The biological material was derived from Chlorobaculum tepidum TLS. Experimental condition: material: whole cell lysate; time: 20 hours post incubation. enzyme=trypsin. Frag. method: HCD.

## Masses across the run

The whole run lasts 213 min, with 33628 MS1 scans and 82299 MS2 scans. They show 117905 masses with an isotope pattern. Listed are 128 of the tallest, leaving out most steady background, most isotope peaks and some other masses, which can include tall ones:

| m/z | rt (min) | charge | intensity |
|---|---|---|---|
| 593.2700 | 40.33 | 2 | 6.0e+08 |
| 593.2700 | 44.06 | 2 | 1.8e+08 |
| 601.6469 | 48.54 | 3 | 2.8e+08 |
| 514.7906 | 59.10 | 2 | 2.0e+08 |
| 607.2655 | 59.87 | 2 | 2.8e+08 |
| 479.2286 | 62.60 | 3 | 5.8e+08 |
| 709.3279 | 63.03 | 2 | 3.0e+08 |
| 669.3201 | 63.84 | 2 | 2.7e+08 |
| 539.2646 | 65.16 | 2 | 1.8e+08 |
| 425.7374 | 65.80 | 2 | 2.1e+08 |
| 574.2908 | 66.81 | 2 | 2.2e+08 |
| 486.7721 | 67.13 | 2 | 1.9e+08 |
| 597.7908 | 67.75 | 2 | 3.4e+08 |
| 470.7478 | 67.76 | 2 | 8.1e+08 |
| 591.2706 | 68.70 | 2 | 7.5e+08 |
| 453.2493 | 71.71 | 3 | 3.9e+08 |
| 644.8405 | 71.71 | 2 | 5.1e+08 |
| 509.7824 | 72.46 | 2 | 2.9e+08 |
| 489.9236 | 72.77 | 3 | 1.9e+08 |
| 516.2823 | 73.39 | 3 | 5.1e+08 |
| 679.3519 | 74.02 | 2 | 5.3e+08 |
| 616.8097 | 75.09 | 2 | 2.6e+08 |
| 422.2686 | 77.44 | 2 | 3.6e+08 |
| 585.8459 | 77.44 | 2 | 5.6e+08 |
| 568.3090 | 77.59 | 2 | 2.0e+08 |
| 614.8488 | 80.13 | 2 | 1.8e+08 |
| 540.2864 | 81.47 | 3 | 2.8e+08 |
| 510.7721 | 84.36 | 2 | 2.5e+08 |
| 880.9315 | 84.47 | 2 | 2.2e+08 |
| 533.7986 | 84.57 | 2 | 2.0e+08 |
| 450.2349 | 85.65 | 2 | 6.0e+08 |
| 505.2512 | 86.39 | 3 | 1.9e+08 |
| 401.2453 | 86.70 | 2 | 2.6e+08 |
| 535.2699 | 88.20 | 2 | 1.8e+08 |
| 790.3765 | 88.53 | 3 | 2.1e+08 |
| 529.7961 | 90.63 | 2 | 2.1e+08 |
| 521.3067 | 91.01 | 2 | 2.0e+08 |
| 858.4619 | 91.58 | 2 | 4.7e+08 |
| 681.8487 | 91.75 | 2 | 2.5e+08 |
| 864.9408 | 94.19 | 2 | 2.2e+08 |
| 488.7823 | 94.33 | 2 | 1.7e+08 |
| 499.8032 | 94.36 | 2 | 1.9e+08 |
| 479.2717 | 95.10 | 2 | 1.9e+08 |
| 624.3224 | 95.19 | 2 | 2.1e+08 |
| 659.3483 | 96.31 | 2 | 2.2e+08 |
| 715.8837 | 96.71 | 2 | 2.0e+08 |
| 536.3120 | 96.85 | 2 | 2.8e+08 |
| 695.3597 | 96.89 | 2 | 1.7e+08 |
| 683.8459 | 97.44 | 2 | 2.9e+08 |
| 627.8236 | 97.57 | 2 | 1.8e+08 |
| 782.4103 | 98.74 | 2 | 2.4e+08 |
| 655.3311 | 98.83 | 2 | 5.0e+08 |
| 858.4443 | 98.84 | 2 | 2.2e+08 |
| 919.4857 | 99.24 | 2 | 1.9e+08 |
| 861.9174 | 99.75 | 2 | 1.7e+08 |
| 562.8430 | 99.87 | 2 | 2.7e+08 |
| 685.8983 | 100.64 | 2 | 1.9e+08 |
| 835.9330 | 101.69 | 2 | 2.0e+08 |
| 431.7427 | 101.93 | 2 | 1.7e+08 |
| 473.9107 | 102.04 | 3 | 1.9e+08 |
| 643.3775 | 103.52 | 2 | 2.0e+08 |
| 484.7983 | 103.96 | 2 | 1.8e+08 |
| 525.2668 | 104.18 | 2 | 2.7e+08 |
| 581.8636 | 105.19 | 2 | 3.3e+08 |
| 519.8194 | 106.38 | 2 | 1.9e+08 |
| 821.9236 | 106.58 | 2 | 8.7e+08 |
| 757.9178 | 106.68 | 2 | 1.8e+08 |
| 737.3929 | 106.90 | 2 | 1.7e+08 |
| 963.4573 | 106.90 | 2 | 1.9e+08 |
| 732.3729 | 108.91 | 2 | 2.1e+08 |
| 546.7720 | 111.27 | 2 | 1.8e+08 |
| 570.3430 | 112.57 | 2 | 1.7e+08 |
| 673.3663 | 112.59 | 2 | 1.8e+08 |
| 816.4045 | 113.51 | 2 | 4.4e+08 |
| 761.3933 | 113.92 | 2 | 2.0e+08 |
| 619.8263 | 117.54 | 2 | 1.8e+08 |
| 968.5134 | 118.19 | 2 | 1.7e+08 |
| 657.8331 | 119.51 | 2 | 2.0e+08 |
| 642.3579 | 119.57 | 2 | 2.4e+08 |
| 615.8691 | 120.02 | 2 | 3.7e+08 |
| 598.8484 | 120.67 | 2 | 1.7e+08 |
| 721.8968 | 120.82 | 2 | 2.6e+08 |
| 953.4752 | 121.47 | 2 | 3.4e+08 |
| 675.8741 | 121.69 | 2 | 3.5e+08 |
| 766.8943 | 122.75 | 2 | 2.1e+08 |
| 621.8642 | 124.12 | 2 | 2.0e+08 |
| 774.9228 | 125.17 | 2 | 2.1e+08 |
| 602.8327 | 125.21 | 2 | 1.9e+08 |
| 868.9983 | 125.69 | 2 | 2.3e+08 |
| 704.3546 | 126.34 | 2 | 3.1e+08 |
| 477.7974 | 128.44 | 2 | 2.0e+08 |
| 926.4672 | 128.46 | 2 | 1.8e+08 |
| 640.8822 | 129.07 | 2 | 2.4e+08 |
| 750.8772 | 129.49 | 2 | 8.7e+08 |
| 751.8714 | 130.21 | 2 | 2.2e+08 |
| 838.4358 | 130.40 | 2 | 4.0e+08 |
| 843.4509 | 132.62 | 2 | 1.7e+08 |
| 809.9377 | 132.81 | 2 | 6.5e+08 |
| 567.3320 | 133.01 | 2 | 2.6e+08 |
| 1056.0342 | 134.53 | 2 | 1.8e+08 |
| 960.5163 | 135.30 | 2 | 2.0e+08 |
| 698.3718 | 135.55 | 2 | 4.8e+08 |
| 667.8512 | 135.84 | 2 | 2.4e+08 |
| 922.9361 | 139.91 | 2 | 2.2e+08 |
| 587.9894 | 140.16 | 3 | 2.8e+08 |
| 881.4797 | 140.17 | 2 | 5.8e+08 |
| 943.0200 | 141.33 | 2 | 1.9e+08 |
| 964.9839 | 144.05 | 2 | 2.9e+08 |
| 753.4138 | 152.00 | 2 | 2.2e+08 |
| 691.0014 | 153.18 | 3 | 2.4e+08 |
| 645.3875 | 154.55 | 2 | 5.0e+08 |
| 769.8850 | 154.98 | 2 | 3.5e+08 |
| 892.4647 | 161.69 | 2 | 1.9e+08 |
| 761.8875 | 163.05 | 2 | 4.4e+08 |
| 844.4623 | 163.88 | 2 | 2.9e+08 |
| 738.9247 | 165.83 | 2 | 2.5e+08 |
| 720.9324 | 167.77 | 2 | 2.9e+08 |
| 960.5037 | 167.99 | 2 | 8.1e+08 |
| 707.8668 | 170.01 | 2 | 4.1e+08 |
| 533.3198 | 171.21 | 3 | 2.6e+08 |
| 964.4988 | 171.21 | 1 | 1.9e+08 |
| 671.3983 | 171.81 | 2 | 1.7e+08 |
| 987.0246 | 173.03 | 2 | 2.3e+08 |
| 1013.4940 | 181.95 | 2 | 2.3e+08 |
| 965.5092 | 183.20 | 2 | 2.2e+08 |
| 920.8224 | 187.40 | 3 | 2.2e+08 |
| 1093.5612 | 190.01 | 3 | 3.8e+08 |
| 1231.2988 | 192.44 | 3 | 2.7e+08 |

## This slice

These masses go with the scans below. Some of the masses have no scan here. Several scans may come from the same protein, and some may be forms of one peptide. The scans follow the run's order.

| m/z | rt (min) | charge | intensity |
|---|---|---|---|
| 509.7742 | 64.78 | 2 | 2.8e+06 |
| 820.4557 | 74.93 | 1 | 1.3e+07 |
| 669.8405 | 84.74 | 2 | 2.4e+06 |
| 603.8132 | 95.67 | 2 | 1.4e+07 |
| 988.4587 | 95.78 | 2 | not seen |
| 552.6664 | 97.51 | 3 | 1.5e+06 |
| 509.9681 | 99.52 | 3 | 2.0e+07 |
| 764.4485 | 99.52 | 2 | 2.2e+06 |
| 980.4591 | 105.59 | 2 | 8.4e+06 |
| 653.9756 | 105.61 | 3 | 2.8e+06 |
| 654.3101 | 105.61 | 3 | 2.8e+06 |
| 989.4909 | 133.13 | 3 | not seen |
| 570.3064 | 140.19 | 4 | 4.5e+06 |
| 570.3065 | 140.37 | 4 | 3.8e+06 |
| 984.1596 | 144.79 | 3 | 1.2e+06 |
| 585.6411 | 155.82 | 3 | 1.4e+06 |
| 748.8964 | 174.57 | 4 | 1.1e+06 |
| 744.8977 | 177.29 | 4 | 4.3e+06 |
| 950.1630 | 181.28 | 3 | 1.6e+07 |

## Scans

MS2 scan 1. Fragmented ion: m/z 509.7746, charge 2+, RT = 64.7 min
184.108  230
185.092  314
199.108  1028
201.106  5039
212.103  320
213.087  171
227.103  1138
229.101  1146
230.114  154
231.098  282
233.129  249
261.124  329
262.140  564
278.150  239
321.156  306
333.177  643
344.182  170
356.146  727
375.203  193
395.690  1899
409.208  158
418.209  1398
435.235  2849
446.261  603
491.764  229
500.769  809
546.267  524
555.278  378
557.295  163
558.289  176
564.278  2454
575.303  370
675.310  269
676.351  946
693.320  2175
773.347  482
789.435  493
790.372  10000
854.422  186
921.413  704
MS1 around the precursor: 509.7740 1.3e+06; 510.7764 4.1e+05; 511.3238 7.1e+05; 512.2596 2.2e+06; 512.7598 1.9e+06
Best hit: QTLTEIADK
Reliability: 90%
Source protein: Flavinylation-associated cytochrome domain-containing protein (CT0275, Q8KFP7)
Matched peaks: b2-H2O+ (212.103), b2-NH3+ (213.087), b2+ (230.114), y2+ (262.140), y3+ (333.177), y4+ (446.261), parent-H2O++ (500.769), b5-H2O+ (555.278), y5-H2O+ (557.295), y5+ (575.303), y6+ (676.351), y7+ (789.435), b8-H2O+ (854.422)

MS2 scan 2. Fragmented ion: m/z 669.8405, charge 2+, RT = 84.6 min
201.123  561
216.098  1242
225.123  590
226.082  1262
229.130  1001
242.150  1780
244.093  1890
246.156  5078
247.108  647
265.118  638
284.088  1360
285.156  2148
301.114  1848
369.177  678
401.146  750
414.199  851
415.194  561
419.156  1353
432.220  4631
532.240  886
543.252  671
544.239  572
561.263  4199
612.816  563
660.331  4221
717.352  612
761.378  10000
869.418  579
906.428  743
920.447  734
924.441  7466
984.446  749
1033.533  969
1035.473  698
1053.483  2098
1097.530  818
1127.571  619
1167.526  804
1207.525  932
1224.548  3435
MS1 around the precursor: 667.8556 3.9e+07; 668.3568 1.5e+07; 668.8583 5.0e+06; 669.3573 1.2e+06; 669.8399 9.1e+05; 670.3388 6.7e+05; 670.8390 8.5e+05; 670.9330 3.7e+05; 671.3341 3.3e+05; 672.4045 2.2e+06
Best hit: [Gln->pyro-Glu]-QQGIEAAPGESIR
Reliability: 60%
Source protein: Flavinylation-associated cytochrome domain-containing protein (CT0275, Q8KFP7), if the peptide is right
Matched peaks: no assignments

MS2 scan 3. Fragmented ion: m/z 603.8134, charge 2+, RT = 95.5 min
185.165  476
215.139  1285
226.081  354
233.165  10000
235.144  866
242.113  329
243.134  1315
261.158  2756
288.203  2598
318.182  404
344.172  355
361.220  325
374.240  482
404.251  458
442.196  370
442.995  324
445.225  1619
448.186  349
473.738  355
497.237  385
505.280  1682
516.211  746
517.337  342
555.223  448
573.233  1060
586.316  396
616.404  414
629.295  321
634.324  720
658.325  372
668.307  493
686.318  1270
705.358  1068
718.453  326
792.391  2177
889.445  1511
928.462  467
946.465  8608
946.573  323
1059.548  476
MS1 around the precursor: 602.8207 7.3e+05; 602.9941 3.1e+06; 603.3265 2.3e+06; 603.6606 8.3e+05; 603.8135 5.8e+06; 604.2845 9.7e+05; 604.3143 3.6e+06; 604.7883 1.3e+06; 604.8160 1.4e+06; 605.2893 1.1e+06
Best hit: FIGPSAEMINK
Reliability: 99%
Source protein: Biotin carboxylase (accC, Q8KG13)
Matched peaks: a2+ (233.165), internal GPS (242.113), b2+ (261.158), b3+ (318.182), y3+ (374.240), y8++ (445.225), y9++ (473.738), y4+ (505.280), internal PSAEM (516.211), internal PSAEMI (629.295), y5+ (634.324), y6+ (705.358), y7+ (792.391), y8+ (889.445), b9-H2O+ (928.462), b9+ (946.465), y10+ (1059.548)

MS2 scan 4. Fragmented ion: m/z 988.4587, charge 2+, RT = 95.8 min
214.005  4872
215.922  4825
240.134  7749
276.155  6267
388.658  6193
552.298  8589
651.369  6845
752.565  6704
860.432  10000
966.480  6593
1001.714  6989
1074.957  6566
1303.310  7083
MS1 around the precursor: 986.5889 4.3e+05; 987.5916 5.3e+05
Best hit: TAQSEAGM[Oxidation]AFGNSGVYIEK
Reliability: 60%
Source protein: Biotin carboxylase (accC, Q8KG13), if the peptide is right
Matched peaks: y2+ (276.155), y4+ (552.298), y5+ (651.369), y9+ (966.480)

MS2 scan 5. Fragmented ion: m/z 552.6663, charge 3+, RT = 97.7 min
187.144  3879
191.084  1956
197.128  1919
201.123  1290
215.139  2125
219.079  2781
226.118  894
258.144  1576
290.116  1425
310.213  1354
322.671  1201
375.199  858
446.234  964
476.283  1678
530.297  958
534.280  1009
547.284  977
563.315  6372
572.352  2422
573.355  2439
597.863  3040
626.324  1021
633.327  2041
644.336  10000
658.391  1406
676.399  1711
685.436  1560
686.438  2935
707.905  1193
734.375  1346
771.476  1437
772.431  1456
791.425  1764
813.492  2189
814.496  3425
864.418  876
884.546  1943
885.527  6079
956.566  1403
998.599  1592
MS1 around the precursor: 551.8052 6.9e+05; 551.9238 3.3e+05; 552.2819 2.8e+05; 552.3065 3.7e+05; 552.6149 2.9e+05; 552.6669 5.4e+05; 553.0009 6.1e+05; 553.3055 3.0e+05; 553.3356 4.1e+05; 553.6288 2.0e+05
Best hit: KIGYPVIIKPTAGGGGK
Reliability: 99%
Source protein: Biotin carboxylase (accC, Q8KG13)
Matched peaks: internal PVI (310.213), y8++ (322.671), y5+ (375.199), y6+ (446.234), y7+ (547.284), y13++ (597.863), y8-H2O+ (626.324), y8+ (644.336), b6+ (658.391), y15++ (707.905), b7+ (771.476), y9+ (772.431), y11+ (998.599)
Probable co-eluting peptide: M[Oxidation]AAQIANVLR, 2+, precursor 551.81. Ions: b2+ (219.079), b3+ (290.116), y5+ (572.352), y6+ (685.436), y7+ (813.492)

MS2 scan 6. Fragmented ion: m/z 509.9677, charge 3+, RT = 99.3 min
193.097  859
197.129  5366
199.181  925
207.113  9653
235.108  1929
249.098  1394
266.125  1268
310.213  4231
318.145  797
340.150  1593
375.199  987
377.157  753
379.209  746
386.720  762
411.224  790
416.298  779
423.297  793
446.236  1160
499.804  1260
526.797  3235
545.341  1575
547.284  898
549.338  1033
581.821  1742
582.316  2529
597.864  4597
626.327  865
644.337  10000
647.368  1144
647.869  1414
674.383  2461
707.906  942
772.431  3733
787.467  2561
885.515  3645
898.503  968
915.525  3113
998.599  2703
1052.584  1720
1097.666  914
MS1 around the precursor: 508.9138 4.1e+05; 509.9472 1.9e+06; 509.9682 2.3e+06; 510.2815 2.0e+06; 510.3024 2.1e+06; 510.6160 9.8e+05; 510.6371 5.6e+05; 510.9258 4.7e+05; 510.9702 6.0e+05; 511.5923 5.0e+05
Compared with scan 5, this peptide measures about 128.10 Da lighter. Shared peaks include that scan's y5+, y6+, y7+, y8+, y9+, y11+, y13++ and y15++.
Best hit: IGYPVIIKPTAGGGGK
Reliability: 99%
Source protein: Biotin carboxylase (accC, Q8KG13)
Matched peaks: internal PVI (310.213), internal GYP (318.145), y5+ (375.199), y9++ (386.720), internal PVII (423.297), y6+ (446.236), y11++ (499.804), y7+ (547.284), y12++ (549.338), y13++ (597.864), y8-H2O+ (626.327), y8+ (644.337), y15++ (707.906), y9+ (772.431), y10+ (885.515), y11+ (998.599), y12+ (1097.666)
Probable co-eluting peptide: SFIQHQIEEIKR, 3+, precursor 509.95. Ions: b2+ (235.108), y3+ (416.298), y4+ (545.341), y5+ (674.383), y6+ (787.467), y7+ (915.525), y8+ (1052.584)

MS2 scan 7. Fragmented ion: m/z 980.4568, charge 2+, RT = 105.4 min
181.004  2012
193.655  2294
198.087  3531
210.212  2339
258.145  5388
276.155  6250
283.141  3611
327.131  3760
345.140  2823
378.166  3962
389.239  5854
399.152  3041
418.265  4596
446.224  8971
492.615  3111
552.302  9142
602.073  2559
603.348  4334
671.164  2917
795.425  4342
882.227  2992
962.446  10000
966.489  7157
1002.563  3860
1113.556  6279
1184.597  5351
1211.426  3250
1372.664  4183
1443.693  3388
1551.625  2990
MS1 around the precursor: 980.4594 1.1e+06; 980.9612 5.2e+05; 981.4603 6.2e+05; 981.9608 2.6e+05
Best hit: TAQSEAGMAFGNSGVYIEK
Reliability: 99%
Source protein: Biotin carboxylase (accC, Q8KG13)
Matched peaks: y2-H2O+ (258.145), y2+ (276.155), b3-H2O+ (283.141), internal QSE-H2O (327.131), internal QSE (345.140), y3+ (389.239), y4+ (552.302), y7+ (795.425), y9+ (966.489), y10+ (1113.556), y11+ (1184.597), y13+ (1372.664), y14+ (1443.693)

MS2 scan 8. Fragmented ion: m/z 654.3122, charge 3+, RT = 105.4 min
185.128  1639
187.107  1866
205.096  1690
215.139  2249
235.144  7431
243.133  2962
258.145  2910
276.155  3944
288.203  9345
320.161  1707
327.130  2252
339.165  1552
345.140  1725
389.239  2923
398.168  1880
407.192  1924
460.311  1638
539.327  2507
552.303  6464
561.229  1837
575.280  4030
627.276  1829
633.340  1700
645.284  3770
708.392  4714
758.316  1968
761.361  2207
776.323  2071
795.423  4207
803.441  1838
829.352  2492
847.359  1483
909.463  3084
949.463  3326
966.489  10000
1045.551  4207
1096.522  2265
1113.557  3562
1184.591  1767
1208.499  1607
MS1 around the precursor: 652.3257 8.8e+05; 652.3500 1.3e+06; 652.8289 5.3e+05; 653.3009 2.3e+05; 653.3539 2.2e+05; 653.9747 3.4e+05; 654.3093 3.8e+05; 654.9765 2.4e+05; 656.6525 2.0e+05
Best hit: TAQSEAGMAFGNSGVYIEK picked at isotope +1
Reliability: 99%
Source protein: Biotin carboxylase (accC, Q8KG13)
Matched peaks: internal FG (205.096), internal IE-CO (215.139), internal IE (243.133), y2-H2O+ (258.145), y2+ (276.155), internal GVY (320.161), internal QSE-H2O (327.130), internal QSE (345.140), y3+ (389.239), internal SGVY (407.192), y4+ (552.303), b7-H2O+ (627.276), b7+ (645.284), y6+ (708.392), b8-H2O+ (758.316), b8+ (776.323), y7+ (795.423), b9-H2O+ (829.352), b9+ (847.359), y8+ (909.463), y9-NH3+ (949.463), y9+ (966.489), y10-NH3+ (1096.522), y10+ (1113.557), y11+ (1184.591)

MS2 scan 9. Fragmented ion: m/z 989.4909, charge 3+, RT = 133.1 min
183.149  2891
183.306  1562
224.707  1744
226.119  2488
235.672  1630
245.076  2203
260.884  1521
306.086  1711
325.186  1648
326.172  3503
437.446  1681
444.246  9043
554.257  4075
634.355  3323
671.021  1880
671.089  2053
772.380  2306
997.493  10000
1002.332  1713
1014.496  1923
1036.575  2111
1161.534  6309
Best hit: TGGPPVPHAEAM[Oxidation]PLDELGALPQVNDPAEK
Reliability: 60%
Source protein: Flavinylation-associated cytochrome domain-containing protein (CT0275, Q8KFP7), if the peptide is right
Matched peaks: internal PQ (226.119), internal DE (245.076), internal PQV (325.186), internal PLD (326.172), y4+ (444.246), internal PQVND (554.257), y7+ (772.380), y9+ (997.493), b11+ (1014.496), b12+ (1161.534)

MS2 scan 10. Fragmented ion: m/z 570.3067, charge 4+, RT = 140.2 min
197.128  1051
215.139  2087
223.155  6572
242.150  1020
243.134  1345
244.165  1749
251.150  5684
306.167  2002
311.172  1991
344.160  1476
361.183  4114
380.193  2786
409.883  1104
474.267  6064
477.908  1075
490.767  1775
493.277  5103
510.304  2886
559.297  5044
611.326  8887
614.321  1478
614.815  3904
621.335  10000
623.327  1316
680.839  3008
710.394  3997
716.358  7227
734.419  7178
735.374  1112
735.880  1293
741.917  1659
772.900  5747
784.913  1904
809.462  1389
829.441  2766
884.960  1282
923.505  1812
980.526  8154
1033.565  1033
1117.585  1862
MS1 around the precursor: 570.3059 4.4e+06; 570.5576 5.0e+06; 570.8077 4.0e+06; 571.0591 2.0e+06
Best hit: HIEIQILADQHGNVVHLGER
Reliability: 99%
Source protein: Biotin carboxylase (accC, Q8KG13)
Matched peaks: internal IE-CO (215.139), a2+ (223.155), internal IQ (242.150), internal IE (243.134), b2+ (251.150), y5++ (306.167), b5++ (311.172), y3-NH3+ (344.160), y3+ (361.183), b3+ (380.193), y4+ (474.267), y13+++ (477.908), y9++ (490.767), b4+ (493.277), y10++ (559.297), y5+ (611.326), y11-H2O++ (614.321), y11-NH3++ (614.815), b5+ (621.335), y11++ (623.327), y12++ (680.839), y6+ (710.394), y13++ (716.358), b6+ (734.419), b13++ (735.374), b13++ M+1 (735.880), y14++ (772.900), b14++ (784.913), y7+ (809.462), y15++ (829.441), y16-NH3++ (884.960), y8+ (923.505), y9+ (980.526), b9+ (1033.565), y10+ (1117.585)

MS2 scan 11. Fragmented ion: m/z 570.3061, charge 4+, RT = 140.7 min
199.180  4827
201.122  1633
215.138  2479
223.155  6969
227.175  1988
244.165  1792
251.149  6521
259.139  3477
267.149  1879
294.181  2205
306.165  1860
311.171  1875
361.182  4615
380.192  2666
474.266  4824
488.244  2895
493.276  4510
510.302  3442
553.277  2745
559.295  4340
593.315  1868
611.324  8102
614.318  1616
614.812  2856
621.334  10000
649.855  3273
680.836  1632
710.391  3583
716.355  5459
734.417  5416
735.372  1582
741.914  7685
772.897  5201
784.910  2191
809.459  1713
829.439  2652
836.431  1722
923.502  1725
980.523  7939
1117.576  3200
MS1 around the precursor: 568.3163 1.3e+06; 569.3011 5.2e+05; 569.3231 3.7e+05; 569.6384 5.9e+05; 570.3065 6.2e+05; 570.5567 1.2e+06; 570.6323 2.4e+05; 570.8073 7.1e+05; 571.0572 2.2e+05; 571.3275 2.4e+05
The same precursor as scan 10. Shared peaks include scan 10's y8+, y9+, y10+, y10++, y12++, y13++, y14++ and y15++.
Best hit: HIEIQILADQHGNVVHLGER
Reliability: 99%
Source protein: Biotin carboxylase (accC, Q8KG13)
Matched peaks: internal IL-CO (199.180), a2+ (223.155), internal IL (227.175), b2+ (251.149), y5++ (306.165), b5++ (311.171), y3+ (361.182), b3+ (380.192), y4+ (474.266), b4+ (493.276), y10++ (559.295), y5-H2O+ (593.315), y5+ (611.324), y11-H2O++ (614.318), y11-NH3++ (614.812), b5+ (621.334), y12++ (680.836), y6+ (710.391), y13++ (716.355), b6+ (734.417), b13++ (735.372), y14++ (772.897), b14++ (784.910), y7+ (809.459), y15++ (829.439), y8+ (923.502), y9+ (980.523), y10+ (1117.576)

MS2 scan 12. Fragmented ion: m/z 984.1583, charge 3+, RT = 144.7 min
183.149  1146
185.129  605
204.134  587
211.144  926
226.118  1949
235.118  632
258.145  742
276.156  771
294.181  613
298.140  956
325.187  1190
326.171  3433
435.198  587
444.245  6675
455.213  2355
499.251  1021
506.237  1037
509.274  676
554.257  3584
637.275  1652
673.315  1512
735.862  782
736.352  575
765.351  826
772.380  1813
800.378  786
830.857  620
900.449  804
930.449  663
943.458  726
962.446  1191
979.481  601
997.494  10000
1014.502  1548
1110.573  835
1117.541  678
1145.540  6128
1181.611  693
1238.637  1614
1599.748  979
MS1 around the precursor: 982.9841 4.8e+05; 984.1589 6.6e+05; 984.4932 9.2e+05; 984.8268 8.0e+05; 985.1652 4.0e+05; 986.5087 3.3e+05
Best hit: TGGPPVPHAEAMPLDELGALPQVNDPAEK
Reliability: 99%
Source protein: Flavinylation-associated cytochrome domain-containing protein (CT0275, Q8KFP7)
Matched peaks: internal PL-CO (183.149), internal AL (185.129), internal PL (211.144), internal PQ (226.118), internal PH (235.118), y2-H2O+ (258.145), y2+ (276.156), internal PPV (294.181), internal PAE (298.140), internal PQV (325.187), internal PLD (326.171), internal PHAE (435.198), y4+ (444.245), internal PLDE (455.213), y9++ (499.251), internal PHAEA (506.237), b6+ (509.274), internal PQVND (554.257), internal PHAEAM (637.275), y6+ (673.315), b15++ (735.862), y7+ (772.380), b16++ (800.378), y8+ (900.449), b10+ (943.458), y9-H2O+ (979.481), y9+ (997.494), b11+ (1014.502), y10+ (1110.573), a12+ (1117.541), b12+ (1145.540), y11+ (1181.611), y12+ (1238.637), b16+ (1599.748)

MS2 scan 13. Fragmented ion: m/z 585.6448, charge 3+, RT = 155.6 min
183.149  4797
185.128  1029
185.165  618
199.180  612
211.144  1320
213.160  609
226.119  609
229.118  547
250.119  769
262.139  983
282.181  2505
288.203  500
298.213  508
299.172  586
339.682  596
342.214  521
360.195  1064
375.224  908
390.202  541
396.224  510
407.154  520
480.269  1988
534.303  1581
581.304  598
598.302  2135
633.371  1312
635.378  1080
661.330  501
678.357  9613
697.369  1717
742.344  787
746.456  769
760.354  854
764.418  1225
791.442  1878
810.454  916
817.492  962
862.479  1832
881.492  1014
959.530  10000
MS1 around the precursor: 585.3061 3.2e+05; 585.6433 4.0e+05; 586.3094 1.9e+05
Best hit: AINYEGAGTIEFLLDK picked at isotope +1
Reliability: 75%
Source protein: Biotin carboxylase (accC, Q8KG13), if the peptide is right
Matched peaks: b2+ (185.128), y2+ (262.139), b3+ (299.172), y3+ (375.224), y5+ (635.378), y6+ (764.418)

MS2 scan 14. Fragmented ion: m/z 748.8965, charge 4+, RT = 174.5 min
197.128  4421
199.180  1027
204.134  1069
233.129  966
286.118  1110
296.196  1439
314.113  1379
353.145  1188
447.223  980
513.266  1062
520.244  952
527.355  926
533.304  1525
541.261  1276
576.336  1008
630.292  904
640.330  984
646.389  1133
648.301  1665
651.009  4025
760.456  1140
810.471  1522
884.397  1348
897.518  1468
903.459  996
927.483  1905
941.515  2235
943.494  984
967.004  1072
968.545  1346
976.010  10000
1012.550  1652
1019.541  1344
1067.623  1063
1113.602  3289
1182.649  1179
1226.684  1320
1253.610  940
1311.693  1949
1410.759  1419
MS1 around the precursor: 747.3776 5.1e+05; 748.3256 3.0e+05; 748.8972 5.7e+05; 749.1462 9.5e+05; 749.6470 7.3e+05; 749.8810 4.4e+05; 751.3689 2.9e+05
Best hit: STM[Oxidation]IAAGVPVVPGSEGLVEDVAHAIETAKK
Reliability: 90%
Source protein: Biotin carboxylase (accC, Q8KG13)
Matched peaks: internal VP (197.128), internal VPV (296.196), b5+ (520.244), internal PGSEGL (541.261), y5+ (576.336), b7-H2O+ (630.292), b7+ (648.301), y19+++ (651.009), y7+ (760.456), y8+ (897.518), y18++ (927.483), b10+ (943.494), y19-H2O++ (967.004), y9+ (968.545), y19++ (976.010), y10+ (1067.623), y11+ (1182.649), y12+ (1311.693), y13+ (1410.759)

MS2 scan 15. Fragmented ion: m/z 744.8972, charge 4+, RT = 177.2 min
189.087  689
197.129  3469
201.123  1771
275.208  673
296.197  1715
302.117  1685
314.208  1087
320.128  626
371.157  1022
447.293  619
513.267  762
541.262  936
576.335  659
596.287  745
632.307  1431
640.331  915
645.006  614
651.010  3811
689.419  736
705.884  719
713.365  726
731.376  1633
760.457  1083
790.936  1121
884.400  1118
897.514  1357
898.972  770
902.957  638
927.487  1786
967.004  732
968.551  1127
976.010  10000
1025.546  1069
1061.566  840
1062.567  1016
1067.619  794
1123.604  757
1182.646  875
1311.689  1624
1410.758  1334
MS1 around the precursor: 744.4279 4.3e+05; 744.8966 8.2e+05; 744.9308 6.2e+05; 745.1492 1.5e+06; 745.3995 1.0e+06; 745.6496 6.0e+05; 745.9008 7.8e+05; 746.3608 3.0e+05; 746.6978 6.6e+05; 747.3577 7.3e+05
Against scan 14, the neutral mass is about 16.00 Da lighter. Shared peaks include scan 14's y8+, y9+, y10+, y11+, y12+, y13+, y19++ and y19+++. Moved by the same mass: that scan's b7+ to 632.307.
Best hit: STMIAAGVPVVPGSEGLVEDVAHAIETAKK
Reliability: 99%
Source protein: Biotin carboxylase (accC, Q8KG13)
Matched peaks: b2+ (189.087), internal VP (197.129), y2+ (275.208), internal VPV (296.197), b3-H2O+ (302.117), b3+ (320.128), internal PGSE (371.157), y4+ (447.293), internal PGSEGL (541.262), y5+ (576.335), b7+ (632.307), y19+++ (651.010), y6+ (689.419), y13++ (705.884), b8-H2O+ (713.365), b8+ (731.376), y7+ (760.457), y15++ (790.936), y8+ (897.514), y17++ (898.972), y19-H2O++ (967.004), y9+ (968.551), y19++ (976.010), y20++ (1025.546), y10+ (1067.619), y11+ (1182.646), y12+ (1311.689), y13+ (1410.758)

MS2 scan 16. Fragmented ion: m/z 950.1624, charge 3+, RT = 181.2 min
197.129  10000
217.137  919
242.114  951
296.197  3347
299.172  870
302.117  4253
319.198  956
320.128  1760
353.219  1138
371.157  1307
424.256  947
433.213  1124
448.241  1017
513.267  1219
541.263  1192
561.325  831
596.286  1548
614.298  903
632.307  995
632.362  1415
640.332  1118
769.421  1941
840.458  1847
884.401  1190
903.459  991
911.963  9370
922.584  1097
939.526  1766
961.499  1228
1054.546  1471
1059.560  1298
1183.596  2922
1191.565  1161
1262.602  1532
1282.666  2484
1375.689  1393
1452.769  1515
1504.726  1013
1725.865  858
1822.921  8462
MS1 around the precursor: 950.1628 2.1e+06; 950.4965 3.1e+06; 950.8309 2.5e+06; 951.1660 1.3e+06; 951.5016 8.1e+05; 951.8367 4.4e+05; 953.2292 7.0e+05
Against scan 15, the neutral mass is about 128.09 Da lighter. Shared peaks include that scan's b3+ and b7+. Shifted by that mass: scan 15's y4+ to 319.198 (y3+ here), y5+ to 448.241 (y4+ here), y6+ to 561.325 (y5+ here), y7+ to 632.362 (y6+ here), y8+ to 769.421 (y7+ here).
Best hit: STMIAAGVPVVPGSEGLVEDVAHAIETAK
Reliability: 99%
Source protein: Biotin carboxylase (accC, Q8KG13)
Matched peaks: internal VP (197.129), internal PGS (242.114), internal VPV (296.197), internal AAGV (299.172), b3-H2O+ (302.117), y3+ (319.198), b3+ (320.128), internal GVPV (353.219), internal PGSE (371.157), b4+ (433.213), y4+ (448.241), internal PGSEGL (541.263), y5+ (561.325), b7-H2O+ (614.298), b7+ (632.307), y6+ (632.362), y7+ (769.421), y8+ (840.458), y18-NH3++ (903.459), y18++ (911.963), y9+ (939.526), y19++ (961.499), y10+ (1054.546), y21++ (1059.560), y11+ (1183.596), y12+ (1282.666), y14+ (1452.769), y17+ (1725.865), y18+ (1822.921)

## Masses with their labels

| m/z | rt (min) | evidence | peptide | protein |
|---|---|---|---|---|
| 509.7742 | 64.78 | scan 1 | QTLTEIADK | Flavinylation-associated cytochrome domain-containing protein (Q8KFP7) |
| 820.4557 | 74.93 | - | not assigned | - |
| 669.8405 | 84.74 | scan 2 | [Gln->pyro-Glu]-QQGIEAAPGESIR (uncertain) | Flavinylation-associated cytochrome domain-containing protein (Q8KFP7), if the peptide is right |
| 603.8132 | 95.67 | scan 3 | FIGPSAEMINK | accC |
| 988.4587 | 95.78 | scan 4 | TAQSEAGM[Oxidation]AFGNSGVYIEK (uncertain) | accC, if the peptide is right |
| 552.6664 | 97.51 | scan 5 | KIGYPVIIKPTAGGGGK | accC |
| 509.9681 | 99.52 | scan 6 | IGYPVIIKPTAGGGGK | accC |
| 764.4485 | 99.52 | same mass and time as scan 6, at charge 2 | IGYPVIIKPTAGGGGK | accC |
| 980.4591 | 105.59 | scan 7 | TAQSEAGMAFGNSGVYIEK | accC |
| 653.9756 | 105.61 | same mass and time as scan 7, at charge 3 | TAQSEAGMAFGNSGVYIEK | accC |
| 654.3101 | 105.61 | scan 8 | TAQSEAGMAFGNSGVYIEK picked at isotope +1 | accC |
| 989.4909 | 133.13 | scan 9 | TGGPPVPHAEAM[Oxidation]PLDELGALPQVNDPAEK (uncertain) | Flavinylation-associated cytochrome domain-containing protein (Q8KFP7), if the peptide is right |
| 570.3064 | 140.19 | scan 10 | HIEIQILADQHGNVVHLGER | accC |
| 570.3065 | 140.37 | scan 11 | HIEIQILADQHGNVVHLGER | accC |
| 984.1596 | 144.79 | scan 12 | TGGPPVPHAEAMPLDELGALPQVNDPAEK | Flavinylation-associated cytochrome domain-containing protein (Q8KFP7) |
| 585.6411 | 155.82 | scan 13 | AINYEGAGTIEFLLDK picked at isotope +1 (uncertain) | accC, if the peptide is right |
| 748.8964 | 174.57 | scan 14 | STM[Oxidation]IAAGVPVVPGSEGLVEDVAHAIETAKK | accC |
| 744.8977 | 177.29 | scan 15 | STMIAAGVPVVPGSEGLVEDVAHAIETAKK | accC |
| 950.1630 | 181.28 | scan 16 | STMIAAGVPVVPGSEGLVEDVAHAIETAK | accC |

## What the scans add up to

- Scans 1 and 12: 2 peptides of Flavinylation-associated cytochrome domain-containing protein (CT0275, Q8KFP7). These scans cover residues 139-167 and 184-192 of its 279 residues. Scans 2 and 9 may belong here too.
- Scans 3, 5, 6, 7, 8, 10, 11, 14, 15 and 16: 7 peptides of Biotin carboxylase (accC, Q8KG13). These scans cover residues 102-112, 121-166, 183-201 and 208-227 of its 447 residues. Scans 4 and 13 may belong here too.